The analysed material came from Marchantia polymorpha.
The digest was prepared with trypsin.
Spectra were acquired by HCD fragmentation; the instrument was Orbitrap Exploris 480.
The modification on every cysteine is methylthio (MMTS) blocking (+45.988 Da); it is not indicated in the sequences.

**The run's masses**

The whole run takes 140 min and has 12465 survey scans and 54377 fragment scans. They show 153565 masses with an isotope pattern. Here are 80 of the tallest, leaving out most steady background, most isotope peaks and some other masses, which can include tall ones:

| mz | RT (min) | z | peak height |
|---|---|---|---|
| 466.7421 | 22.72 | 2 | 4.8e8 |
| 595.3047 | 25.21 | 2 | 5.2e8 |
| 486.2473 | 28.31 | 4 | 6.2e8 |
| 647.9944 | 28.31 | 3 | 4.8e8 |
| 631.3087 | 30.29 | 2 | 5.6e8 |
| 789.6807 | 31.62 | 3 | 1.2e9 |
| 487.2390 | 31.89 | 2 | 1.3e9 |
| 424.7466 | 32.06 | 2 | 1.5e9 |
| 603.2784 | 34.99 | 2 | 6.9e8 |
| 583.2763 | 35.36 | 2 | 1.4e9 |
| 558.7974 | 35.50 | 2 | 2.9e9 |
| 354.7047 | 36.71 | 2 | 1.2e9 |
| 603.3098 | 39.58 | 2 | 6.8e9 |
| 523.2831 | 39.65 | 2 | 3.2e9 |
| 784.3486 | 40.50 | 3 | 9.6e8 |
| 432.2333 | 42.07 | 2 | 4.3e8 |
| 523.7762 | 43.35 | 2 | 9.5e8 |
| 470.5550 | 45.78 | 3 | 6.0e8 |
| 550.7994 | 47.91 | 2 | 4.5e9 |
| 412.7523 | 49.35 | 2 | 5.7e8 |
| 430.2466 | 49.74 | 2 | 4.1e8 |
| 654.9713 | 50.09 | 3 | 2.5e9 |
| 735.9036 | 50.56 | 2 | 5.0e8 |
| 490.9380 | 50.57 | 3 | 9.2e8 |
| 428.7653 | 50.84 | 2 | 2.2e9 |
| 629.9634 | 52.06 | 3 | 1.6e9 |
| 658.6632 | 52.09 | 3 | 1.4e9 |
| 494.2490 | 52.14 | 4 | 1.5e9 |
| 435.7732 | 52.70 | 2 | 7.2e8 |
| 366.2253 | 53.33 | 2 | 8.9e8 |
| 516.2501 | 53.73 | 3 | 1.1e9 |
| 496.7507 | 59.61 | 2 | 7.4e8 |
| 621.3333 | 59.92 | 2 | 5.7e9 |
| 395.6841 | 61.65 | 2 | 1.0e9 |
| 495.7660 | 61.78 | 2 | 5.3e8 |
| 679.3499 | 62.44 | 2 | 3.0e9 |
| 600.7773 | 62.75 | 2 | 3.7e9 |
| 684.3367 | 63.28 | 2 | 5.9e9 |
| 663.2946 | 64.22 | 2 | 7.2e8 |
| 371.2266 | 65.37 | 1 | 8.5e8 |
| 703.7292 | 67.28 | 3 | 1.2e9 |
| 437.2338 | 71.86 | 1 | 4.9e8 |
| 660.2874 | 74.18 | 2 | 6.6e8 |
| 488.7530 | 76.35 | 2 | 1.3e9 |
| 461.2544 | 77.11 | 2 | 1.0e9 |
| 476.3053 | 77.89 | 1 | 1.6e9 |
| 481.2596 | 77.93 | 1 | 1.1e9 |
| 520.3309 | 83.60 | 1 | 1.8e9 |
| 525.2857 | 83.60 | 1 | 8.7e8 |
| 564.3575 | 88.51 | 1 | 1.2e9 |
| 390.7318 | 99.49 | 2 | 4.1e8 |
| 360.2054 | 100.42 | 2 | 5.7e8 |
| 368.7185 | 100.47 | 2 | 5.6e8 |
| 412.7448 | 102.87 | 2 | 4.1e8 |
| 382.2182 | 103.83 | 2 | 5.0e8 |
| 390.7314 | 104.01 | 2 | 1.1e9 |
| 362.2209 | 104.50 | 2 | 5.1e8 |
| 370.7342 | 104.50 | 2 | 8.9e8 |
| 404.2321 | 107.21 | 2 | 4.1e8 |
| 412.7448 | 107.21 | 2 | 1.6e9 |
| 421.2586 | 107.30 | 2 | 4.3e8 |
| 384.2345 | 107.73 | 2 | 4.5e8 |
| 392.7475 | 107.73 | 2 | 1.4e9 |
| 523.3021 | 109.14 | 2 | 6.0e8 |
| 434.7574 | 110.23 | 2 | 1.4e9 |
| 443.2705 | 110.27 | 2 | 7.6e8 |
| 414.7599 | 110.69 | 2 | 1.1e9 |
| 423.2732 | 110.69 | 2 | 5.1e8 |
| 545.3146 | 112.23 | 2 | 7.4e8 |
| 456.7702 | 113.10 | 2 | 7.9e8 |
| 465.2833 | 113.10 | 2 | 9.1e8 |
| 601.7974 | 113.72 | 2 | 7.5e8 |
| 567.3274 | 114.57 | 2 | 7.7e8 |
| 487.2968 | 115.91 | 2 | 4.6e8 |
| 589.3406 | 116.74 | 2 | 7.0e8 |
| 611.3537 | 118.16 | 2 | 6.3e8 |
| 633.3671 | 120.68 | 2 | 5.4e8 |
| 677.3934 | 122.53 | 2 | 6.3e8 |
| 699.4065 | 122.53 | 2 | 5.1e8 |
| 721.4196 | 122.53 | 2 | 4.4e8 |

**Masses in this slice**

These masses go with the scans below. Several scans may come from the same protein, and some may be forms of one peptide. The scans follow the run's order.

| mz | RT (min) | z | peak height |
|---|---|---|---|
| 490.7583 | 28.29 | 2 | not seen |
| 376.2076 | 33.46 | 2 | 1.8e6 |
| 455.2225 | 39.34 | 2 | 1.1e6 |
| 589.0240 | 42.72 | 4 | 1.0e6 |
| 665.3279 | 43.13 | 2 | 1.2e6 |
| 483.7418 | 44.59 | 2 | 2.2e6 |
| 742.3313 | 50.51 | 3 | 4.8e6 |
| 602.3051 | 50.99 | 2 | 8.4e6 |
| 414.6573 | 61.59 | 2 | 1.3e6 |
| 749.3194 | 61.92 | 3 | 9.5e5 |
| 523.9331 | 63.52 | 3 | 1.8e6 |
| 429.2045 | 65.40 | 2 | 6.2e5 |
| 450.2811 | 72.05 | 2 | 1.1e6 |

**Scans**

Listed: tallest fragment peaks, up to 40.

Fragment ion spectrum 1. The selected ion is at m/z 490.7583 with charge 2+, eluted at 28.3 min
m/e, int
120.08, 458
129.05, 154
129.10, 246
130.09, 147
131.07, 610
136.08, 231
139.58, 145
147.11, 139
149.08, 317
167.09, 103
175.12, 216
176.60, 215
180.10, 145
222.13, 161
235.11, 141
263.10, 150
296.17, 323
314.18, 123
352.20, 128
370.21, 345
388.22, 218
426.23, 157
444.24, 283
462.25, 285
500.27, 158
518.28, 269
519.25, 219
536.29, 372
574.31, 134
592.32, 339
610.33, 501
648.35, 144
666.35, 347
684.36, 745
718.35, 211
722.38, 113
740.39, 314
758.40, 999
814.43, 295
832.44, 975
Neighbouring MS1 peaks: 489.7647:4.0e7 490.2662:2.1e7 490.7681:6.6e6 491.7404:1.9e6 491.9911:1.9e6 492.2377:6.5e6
Candidate peptides: no confident match

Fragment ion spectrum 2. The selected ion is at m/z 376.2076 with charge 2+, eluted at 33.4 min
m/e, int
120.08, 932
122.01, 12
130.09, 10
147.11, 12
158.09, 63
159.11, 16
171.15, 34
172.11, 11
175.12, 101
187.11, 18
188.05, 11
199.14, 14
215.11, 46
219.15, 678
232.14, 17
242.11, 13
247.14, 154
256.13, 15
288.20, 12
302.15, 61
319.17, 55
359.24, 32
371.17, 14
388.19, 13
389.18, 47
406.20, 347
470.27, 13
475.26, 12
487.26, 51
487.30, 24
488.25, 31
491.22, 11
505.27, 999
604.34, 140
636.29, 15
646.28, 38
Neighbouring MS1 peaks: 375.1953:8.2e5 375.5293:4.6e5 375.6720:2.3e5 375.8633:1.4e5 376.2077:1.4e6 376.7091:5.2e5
Candidate peptides:
  FVVSSGR (0.99)
From: DNA-binding protein BIN4 (Mp_5g12000, A0AAF6BHG7)
Fragment matches: 120.08 is F immonium, 158.09 is y1-NH3, 159.11 is int(VS-CO), 171.15 is int(VV-CO), 175.12 is y1, 187.11 is int(VS), 199.14 is int(VV), 215.11 is y2-NH3, 219.15 is a2, 232.14 is y2, 247.14 is b2, 302.15 is y3-NH3, 319.17 is y3, 388.19 is y4-H2O, 389.18 is y4-NH3, 406.20 is y4, 487.26 is y5-H2O, 488.25 is y5-NH3, 505.27 is y5, 604.34 is y6

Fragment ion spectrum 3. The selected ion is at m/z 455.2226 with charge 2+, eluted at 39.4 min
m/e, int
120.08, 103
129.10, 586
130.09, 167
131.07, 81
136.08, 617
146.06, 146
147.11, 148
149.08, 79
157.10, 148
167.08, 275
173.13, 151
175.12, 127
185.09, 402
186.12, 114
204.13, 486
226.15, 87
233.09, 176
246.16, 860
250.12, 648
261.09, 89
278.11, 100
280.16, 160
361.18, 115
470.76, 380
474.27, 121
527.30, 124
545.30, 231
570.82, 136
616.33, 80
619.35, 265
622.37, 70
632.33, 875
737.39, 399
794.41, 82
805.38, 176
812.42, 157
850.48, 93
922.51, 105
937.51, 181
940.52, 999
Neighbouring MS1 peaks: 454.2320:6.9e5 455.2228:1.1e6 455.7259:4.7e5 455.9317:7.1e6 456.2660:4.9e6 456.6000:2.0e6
Candidate peptides:
  NYSALDAR (0.99)
From: Exocyst complex component (Mp_1g07700, A0AAF6AMN4)
Fragment matches: 136.08 is Y immonium, 175.12 is y1, 246.16 is y2, 250.12 is a2, 261.09 is b2-NH3, 278.11 is b2, 361.18 is y3, 474.27 is y4, 545.30 is y5, 632.33 is y6

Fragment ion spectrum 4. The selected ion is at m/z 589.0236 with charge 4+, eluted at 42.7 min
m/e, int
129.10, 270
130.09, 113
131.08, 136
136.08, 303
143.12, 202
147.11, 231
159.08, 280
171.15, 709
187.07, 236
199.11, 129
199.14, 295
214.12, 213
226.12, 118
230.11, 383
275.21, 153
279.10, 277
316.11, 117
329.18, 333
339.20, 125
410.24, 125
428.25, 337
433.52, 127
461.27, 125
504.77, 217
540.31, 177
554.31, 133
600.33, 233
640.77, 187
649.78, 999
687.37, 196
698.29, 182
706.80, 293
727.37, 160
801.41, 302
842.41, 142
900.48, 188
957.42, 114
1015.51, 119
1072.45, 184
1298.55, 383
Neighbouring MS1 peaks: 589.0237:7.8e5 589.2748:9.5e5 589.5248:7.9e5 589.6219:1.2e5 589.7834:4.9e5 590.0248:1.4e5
Candidate peptides:
  VVSAAVEGEVNPEDDDHEGEKK (0.99)
From: DNA-binding protein BIN4 (Mp_5g12000, A0AAF6BHG7)
Fragment matches: 129.10 is y1-H2O, 130.09 is y1-NH3, 131.08 is int(SA-CO), 147.11 is y1, 159.08 is int(SA), 171.15 is a2, 187.07 is int(EG), 199.14 is b2, 214.12 is int(VN), 230.11 is int(SAA), 275.21 is y2, 316.11 is int(EGE), 329.18 is int(VSAA), 339.20 is b4-H2O, 410.24 is b5-H2O, 428.25 is b5, 433.52 is y11 3+, 461.27 is y4, 640.77 is y11-H2O 2+, 649.78 is y11 2+, 698.29 is y12-NH3 2+, 706.80 is y12 2+, 727.37 is y6, 957.42 is y8, 1072.45 is y9, 1298.55 is y11
Likely co-fragmented peptide: YDVNSPEQVK, 2+, precursor 589.79. Ions: 279.10 is b2, 600.33 is y5, 687.37 is y6, 801.41 is y7, 900.48 is y8, 1015.51 is y9

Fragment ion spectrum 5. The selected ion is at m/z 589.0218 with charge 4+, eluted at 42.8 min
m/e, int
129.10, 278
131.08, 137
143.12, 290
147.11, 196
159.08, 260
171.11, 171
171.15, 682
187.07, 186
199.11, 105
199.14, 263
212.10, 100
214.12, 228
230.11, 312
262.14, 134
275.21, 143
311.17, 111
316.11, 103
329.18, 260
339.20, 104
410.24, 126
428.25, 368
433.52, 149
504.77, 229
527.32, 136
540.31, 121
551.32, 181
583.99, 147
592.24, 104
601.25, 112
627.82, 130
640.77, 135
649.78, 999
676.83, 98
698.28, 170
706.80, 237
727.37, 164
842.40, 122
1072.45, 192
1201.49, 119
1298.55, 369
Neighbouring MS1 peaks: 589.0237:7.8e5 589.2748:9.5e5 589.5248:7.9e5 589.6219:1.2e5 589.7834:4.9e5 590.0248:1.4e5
The same precursor as scan 4 and at about the same time. Recurring here: scan 4's y1, y2, y6, y9, y11, y11 2+, y11 3+ and y12 2+.
Candidate peptides:
  VVSAAVEGEVNPEDDDHEGEKK (0.99)
From: DNA-binding protein BIN4 (Mp_5g12000, A0AAF6BHG7)
Fragment matches: 129.10 is y1-H2O, 131.08 is int(SA-CO), 143.12 is int(AV-CO), 147.11 is y1, 159.08 is int(SA), 171.11 is int(AV), 171.15 is a2, 187.07 is int(EG), 199.14 is b2, 212.10 is int(NP), 214.12 is int(VN), 230.11 is int(SAA), 275.21 is y2, 311.17 is int(VNP), 316.11 is int(EGE), 329.18 is int(VSAA), 339.20 is b4-H2O, 410.24 is b5-H2O, 428.25 is b5, 433.52 is y11 3+, 527.32 is b6, 592.24 is y10-H2O 2+, 601.25 is y10 2+, 640.77 is y11-H2O 2+, 649.78 is y11 2+, 698.28 is y12-NH3 2+, 706.80 is y12 2+, 727.37 is y6, 842.40 is y7, 1072.45 is y9, 1201.49 is y10, 1298.55 is y11

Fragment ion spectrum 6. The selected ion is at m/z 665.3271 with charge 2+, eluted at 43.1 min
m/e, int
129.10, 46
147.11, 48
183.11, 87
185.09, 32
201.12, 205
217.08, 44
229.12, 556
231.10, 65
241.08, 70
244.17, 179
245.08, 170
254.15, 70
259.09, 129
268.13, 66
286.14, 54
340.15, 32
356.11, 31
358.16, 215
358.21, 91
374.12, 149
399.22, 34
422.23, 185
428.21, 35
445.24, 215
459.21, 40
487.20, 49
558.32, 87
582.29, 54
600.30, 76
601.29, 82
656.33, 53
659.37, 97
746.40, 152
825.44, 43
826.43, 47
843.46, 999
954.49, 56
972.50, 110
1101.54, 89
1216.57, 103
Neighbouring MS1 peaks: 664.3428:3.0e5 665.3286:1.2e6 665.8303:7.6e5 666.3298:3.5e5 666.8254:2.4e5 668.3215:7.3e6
Candidate peptides:
  LDEEPSTISNPK (0.99)
From: Uridine kinase (AXG93_939s1120, A0A176VNQ6)
Fragment matches: 129.10 is y1-H2O, 147.11 is y1, 185.09 is int(PS), 201.12 is a2, 217.08 is int(DE-CO), 229.12 is b2, 231.10 is int(EE-CO), 241.08 is int(EE-H2O), 244.17 is y2, 245.08 is int(DE), 259.09 is int(EE), 268.13 is int(PST-H2O), 286.14 is int(PST), 340.15 is b3-H2O, 356.11 is int(DEE-H2O), 358.16 is b3, 358.21 is y3, 374.12 is int(DEE), 399.22 is int(PSTI), 422.23 is y8 2+, 428.21 is y4-NH3, 445.24 is y4, 459.21 is a4, 487.20 is b4, 558.32 is y5, 600.30 is int(PSTISN), 656.33 is parent-H2O 2+, 659.37 is y6, 746.40 is y7, 825.44 is y8-H2O, 826.43 is y8-NH3, 843.46 is y8, 954.49 is y9-H2O, 972.50 is y9, 1101.54 is y10, 1216.57 is y11

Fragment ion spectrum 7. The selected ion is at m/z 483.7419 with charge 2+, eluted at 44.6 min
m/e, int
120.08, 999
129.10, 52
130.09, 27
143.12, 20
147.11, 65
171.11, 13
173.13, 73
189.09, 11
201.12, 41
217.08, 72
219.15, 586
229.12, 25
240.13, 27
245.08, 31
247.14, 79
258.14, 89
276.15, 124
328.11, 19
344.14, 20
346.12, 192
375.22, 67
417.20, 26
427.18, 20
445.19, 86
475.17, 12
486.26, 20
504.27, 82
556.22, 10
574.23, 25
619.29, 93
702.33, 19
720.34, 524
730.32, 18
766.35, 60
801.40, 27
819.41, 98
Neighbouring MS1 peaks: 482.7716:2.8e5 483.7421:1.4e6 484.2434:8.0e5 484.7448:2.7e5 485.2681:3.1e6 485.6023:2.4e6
Candidate peptides:
  FVTDEVEK (0.99)
From: Protein ENHANCED DISEASE RESISTANCE 2 C-terminal domain-containing protein (AXG93_2189s1250, A0A176WSA6)
Fragment matches: 120.08 is F immonium, 129.10 is y1-H2O, 130.09 is y1-NH3, 147.11 is y1, 173.13 is int(VT-CO), 189.09 is int(TD-CO), 201.12 is int(VT), 217.08 is int(TD), 219.15 is a2, 229.12 is int(EV), 245.08 is int(DE), 247.14 is b2, 258.14 is y2-H2O, 276.15 is y2, 328.11 is int(TDE-H2O), 344.14 is int(DEV), 346.12 is int(TDE), 375.22 is y3, 445.19 is int(VTDE), 486.26 is y4-H2O, 504.27 is y4, 619.29 is y5, 702.33 is y6-H2O, 720.34 is y6, 801.40 is y7-H2O, 819.41 is y7

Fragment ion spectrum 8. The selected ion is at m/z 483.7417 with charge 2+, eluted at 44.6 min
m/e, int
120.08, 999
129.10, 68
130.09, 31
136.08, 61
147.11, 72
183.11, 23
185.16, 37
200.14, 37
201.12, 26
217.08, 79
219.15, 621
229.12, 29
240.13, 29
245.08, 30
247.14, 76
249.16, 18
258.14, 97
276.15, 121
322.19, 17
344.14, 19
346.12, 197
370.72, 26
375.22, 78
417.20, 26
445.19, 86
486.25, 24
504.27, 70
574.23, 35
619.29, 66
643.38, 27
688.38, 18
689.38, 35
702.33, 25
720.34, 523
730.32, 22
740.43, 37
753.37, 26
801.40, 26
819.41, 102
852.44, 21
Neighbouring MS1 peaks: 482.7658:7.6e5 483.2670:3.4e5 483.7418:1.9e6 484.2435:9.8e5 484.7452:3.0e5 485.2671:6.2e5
The same precursor as scan 7 and at about the same time. The peaks in common include that scan's b2, y1, y2, y3, y4, y5, y6 and y7.
Candidate peptides:
  FVTDEVEK (0.99)
From: Protein ENHANCED DISEASE RESISTANCE 2 C-terminal domain-containing protein (AXG93_2189s1250, A0A176WSA6)
Fragment matches: 120.08 is F immonium, 129.10 is y1-H2O, 130.09 is y1-NH3, 147.11 is y1, 183.11 is int(VT-H2O), 201.12 is int(VT), 217.08 is int(TD), 219.15 is a2, 229.12 is int(EV), 245.08 is int(DE), 247.14 is b2, 258.14 is y2-H2O, 276.15 is y2, 344.14 is int(DEV), 346.12 is int(TDE), 375.22 is y3, 445.19 is int(VTDE), 486.25 is y4-H2O, 504.27 is y4, 619.29 is y5, 702.33 is y6-H2O, 720.34 is y6, 801.40 is y7-H2O, 819.41 is y7

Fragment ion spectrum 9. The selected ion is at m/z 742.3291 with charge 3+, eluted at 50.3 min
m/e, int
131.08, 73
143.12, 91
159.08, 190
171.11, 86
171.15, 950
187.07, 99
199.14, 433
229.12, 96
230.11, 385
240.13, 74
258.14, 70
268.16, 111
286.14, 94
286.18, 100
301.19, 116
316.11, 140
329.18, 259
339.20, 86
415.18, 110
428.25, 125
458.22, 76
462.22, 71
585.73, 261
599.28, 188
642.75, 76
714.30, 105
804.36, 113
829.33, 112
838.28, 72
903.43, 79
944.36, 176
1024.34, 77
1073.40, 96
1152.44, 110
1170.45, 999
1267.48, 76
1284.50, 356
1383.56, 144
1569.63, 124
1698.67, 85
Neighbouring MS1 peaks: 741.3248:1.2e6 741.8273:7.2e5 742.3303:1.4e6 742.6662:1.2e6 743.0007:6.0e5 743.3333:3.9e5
Relative to scan 5, the neutral mass is about 128.09 Da lighter. Recurring here: that scan's b2 and b5. Moved by the same mass: scan 5's y6 to 599.28 (y5 here), y7 to 714.30 (y6 here), y9 to 944.36 (y8 here), y10 to 1073.40 (y9 here), y11 to 1170.45 (y10 here).
Candidate peptides:
  VVSAAVEGEVNPEDDDHEGEK (0.99)
From: DNA-binding protein BIN4 (Mp_5g12000, A0AAF6BHG7)
Fragment matches: 131.08 is int(SA-CO), 143.12 is int(AV-CO), 159.08 is int(SA), 171.11 is int(AV), 171.15 is a2, 187.07 is int(EG), 199.14 is b2, 229.12 is int(VE), 230.11 is int(SAA), 258.14 is y2-H2O, 268.16 is b3-H2O, 286.14 is int(VEG), 286.18 is b3, 316.11 is int(EGE), 329.18 is int(VSAA), 339.20 is b4-H2O, 415.18 is int(VEGE), 428.25 is b5, 462.22 is y4, 585.73 is y10 2+, 599.28 is y5, 642.75 is y11 2+, 714.30 is y6, 829.33 is y7, 944.36 is y8, 1073.40 is y9, 1152.44 is y10-H2O, 1170.45 is y10, 1267.48 is y11-NH3, 1284.50 is y11, 1383.56 is y12, 1569.63 is y14, 1698.67 is y15

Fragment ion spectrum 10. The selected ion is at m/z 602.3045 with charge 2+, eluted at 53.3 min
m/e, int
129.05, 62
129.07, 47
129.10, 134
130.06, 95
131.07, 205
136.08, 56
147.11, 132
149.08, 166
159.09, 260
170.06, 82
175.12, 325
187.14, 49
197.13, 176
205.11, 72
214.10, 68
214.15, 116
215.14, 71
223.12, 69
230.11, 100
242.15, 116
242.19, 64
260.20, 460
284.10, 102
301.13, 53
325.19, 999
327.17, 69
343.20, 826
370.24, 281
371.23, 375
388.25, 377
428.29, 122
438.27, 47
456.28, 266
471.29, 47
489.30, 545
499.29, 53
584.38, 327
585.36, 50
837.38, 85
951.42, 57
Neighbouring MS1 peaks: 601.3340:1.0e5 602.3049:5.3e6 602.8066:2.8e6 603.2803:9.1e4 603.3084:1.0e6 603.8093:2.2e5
Candidate peptides: no peptide assigned

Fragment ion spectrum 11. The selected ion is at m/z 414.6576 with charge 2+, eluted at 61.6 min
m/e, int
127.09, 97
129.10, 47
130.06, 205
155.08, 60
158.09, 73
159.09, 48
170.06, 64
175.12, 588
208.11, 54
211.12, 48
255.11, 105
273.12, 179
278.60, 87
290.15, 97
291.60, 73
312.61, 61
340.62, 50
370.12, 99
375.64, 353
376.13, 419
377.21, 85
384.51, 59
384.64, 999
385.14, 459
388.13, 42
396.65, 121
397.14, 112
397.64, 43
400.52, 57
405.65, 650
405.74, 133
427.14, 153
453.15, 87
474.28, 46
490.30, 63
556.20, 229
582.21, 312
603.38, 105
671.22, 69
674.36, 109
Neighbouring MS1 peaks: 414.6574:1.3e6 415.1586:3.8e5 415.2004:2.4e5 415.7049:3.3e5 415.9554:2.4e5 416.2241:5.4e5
Candidate peptides: none found

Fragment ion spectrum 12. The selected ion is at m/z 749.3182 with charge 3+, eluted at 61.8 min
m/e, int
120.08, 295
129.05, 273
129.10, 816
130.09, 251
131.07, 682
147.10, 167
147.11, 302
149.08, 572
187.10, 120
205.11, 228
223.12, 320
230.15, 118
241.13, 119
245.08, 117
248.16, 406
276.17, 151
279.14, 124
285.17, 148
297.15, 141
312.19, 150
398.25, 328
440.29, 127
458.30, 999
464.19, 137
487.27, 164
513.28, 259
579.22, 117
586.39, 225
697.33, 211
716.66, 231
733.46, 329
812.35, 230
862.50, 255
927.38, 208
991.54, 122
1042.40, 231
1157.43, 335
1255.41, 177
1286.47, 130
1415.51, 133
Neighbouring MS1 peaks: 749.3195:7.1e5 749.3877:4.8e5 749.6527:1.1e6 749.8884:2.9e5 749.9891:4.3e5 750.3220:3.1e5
Candidate peptides:
  RQLDS[+79.9663]DDDDDEEFKPLTK (0.98)
From: DNA-binding protein BIN4 (Mp_5g12000, A0AAF6BHG7)
Fragment matches: 120.08 is F immonium, 129.10 is y1-H2O, 130.09 is y1-NH3, 147.11 is y1, 230.15 is y2-H2O, 245.08 is int(DE), 248.16 is y2, 276.17 is int(FK), 285.17 is b2, 312.19 is int(PLT), 398.25 is b3, 440.29 is y4-H2O, 458.30 is y4, 464.19 is b8-H3PO4 2+, 487.27 is y8-H2O 2+, 513.28 is b4, 579.22 is b10-H3PO4 2+, 586.39 is y5, 697.33 is b6-H3PO4, 716.66 is parent-H3PO4 3+, 733.46 is y6, 812.35 is b7-H3PO4, 862.50 is y7, 927.38 is b8-H3PO4, 991.54 is y8, 1042.40 is b9-H3PO4, 1157.43 is b10-H3PO4, 1255.41 is b10, 1286.47 is b11-H3PO4, 1415.51 is b12-H3PO4

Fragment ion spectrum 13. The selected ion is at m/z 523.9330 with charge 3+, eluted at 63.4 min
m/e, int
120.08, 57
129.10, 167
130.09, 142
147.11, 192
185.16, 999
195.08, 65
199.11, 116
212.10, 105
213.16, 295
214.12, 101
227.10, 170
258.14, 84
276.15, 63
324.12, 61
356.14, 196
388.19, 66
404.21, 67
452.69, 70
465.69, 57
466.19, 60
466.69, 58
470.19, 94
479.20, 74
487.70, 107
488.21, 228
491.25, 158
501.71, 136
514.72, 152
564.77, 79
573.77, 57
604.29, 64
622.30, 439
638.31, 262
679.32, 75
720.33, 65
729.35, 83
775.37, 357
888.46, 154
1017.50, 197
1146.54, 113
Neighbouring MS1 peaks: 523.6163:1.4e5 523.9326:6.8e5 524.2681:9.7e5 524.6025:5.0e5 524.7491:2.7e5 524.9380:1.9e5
Candidate peptides:
  LVNPEEIHFSGAEK (0.99)
From: Protein ENHANCED DISEASE RESISTANCE 2 C-terminal domain-containing protein (AXG93_2189s1250, A0A176WSA6)
Fragment matches: 120.08 is F immonium, 129.10 is y1-H2O, 130.09 is y1-NH3, 147.11 is y1, 185.16 is a2, 199.11 is int(PE-CO), 212.10 is int(NP), 213.16 is b2, 214.12 is int(VN), 227.10 is int(PE), 258.14 is y2-H2O, 276.15 is y2, 356.14 is int(PEE), 388.19 is y7 2+, 404.21 is y4, 470.19 is int(NPEE), 491.25 is y5, 564.77 is y10-H2O 2+, 573.77 is y10 2+, 622.30 is y11 2+, 638.31 is y6, 679.32 is y12 2+, 775.37 is y7, 888.46 is y8, 1017.50 is y9, 1146.54 is y10

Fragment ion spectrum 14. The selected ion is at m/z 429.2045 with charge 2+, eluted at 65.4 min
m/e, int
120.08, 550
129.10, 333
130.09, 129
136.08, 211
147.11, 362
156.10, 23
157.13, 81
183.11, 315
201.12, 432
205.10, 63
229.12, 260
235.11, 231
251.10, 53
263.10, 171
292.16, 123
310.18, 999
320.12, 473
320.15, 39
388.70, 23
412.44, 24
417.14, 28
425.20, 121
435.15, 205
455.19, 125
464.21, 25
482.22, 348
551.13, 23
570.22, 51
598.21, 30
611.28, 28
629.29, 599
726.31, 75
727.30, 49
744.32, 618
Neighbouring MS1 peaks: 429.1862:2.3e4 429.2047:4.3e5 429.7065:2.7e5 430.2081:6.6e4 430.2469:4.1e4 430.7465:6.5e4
Candidate peptides:
  LDFGDYK (0.99)
From: Protein ENHANCED DISEASE RESISTANCE 2 C-terminal domain-containing protein (AXG93_2189s1250, A0A176WSA6)
Fragment matches: 120.08 is F immonium, 129.10 is y1-H2O, 130.09 is y1-NH3, 136.08 is Y immonium, 147.11 is y1, 201.12 is a2, 205.10 is int(FG), 229.12 is b2, 235.11 is int(DF-CO), 263.10 is int(DF), 292.16 is y2-H2O, 310.18 is y2, 320.12 is int(DFG), 425.20 is y3, 435.15 is int(DFGD), 464.21 is y4-H2O, 482.22 is y4, 611.28 is y5-H2O, 629.29 is y5, 726.31 is y6-H2O, 727.30 is y6-NH3, 744.32 is y6

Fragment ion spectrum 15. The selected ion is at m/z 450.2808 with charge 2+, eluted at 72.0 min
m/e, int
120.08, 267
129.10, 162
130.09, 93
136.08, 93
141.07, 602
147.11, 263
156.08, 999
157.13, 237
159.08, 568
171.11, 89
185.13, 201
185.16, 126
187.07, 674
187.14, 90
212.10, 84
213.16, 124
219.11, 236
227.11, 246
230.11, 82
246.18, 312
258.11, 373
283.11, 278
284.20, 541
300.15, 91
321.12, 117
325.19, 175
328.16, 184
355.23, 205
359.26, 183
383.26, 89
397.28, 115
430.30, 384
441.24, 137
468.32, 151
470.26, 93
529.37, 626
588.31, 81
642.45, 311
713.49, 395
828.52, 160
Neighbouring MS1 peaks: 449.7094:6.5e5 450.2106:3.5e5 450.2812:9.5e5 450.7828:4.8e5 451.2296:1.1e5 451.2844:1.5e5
Candidate peptides:
  ADALVALVK (0.99)
From: DNA-binding protein BIN4 (Mp_5g12000, A0AAF6BHG7)
Fragment matches: 129.10 is y1-H2O, 130.09 is y1-NH3, 147.11 is y1, 157.13 is int(AL-CO), 159.08 is a2, 171.11 is int(VA), 185.13 is int(AL), 185.16 is int(LV-CO), 187.07 is b2, 213.16 is int(LV), 230.11 is a3, 246.18 is y2, 258.11 is b3, 284.20 is int(ALV), 300.15 is int(DAL), 355.23 is int(ALVA), 359.26 is y3, 383.26 is int(VALV), 397.28 is int(LVAL), 430.30 is y4, 470.26 is b5, 529.37 is y5, 642.45 is y6, 713.49 is y7, 828.52 is y8

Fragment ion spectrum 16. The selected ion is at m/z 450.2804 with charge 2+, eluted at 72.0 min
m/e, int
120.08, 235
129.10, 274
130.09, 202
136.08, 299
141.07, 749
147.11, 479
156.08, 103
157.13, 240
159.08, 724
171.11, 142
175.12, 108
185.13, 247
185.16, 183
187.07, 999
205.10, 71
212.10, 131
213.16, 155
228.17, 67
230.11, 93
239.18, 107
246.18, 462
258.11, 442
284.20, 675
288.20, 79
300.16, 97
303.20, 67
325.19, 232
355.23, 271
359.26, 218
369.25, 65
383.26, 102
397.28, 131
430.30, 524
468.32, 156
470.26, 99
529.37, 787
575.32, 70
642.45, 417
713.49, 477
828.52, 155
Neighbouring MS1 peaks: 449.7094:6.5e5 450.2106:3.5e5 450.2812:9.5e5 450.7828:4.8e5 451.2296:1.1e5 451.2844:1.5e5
Same precursor as scan 15 and at about the same time. The peaks in common include that scan's y1, y2, y3, y4, y5, y6, y7 and y8.
Candidate peptides:
  ADALVALVK (0.99)
From: DNA-binding protein BIN4 (Mp_5g12000, A0AAF6BHG7)
Fragment matches: 129.10 is y1-H2O, 130.09 is y1-NH3, 147.11 is y1, 157.13 is int(AL-CO), 159.08 is a2, 171.11 is int(VA), 185.13 is int(AL), 185.16 is int(LV-CO), 187.07 is b2, 213.16 is int(LV), 228.17 is y2-H2O, 230.11 is a3, 246.18 is y2, 258.11 is b3, 284.20 is int(ALV), 300.16 is int(DAL), 355.23 is int(ALVA), 359.26 is y3, 383.26 is int(VALV), 397.28 is int(LVAL), 430.30 is y4, 470.26 is b5, 529.37 is y5, 642.45 is y6, 713.49 is y7, 828.52 is y8

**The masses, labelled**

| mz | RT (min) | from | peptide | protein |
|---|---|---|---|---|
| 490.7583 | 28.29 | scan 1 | not assigned | - |
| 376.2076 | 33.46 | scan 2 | FVVSSGR | DNA-binding protein BIN4 (A0AAF6BHG7) |
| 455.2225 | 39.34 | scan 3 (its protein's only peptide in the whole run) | NYSALDAR | Exocyst complex component (A0AAF6AMN4) (rests on one peptide) |
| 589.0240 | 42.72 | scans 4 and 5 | VVSAAVEGEVNPEDDDHEGEKK | DNA-binding protein BIN4 (A0AAF6BHG7) |
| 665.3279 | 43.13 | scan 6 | LDEEPSTISNPK | Uridine kinase (A0A176VNQ6) |
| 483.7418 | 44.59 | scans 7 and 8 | FVTDEVEK | Protein ENHANCED DISEASE RESISTANCE 2 C-terminal domain-containing protein (A0A176WSA6) |
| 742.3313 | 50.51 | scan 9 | VVSAAVEGEVNPEDDDHEGEK | DNA-binding protein BIN4 (A0AAF6BHG7) |
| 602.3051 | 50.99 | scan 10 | not assigned | - |
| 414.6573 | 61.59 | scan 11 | not assigned | - |
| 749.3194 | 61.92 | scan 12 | RQLDS[+79.9663]DDDDDEEFKPLTK | DNA-binding protein BIN4 (A0AAF6BHG7) |
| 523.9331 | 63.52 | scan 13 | LVNPEEIHFSGAEK | Protein ENHANCED DISEASE RESISTANCE 2 C-terminal domain-containing protein (A0A176WSA6) |
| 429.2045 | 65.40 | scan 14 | LDFGDYK | Protein ENHANCED DISEASE RESISTANCE 2 C-terminal domain-containing protein (A0A176WSA6) |
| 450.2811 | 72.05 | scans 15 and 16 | ADALVALVK | DNA-binding protein BIN4 (A0AAF6BHG7) |

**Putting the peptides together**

- Scans 2, 4, 5, 9, 12, 15 and 16: 5 peptides of DNA-binding protein BIN4 (Mp_5g12000, A0AAF6BHG7). These scans cover residues 98-119, 131-148, 249-257 and 327-333 of its 486 residues.
- Scans 7, 8, 13 and 14: 3 peptides of Protein ENHANCED DISEASE RESISTANCE 2 C-terminal domain-containing protein (AXG93_2189s1250, A0A176WSA6). These scans cover residues 472-479, 501-514 and 596-602 of its 625 residues.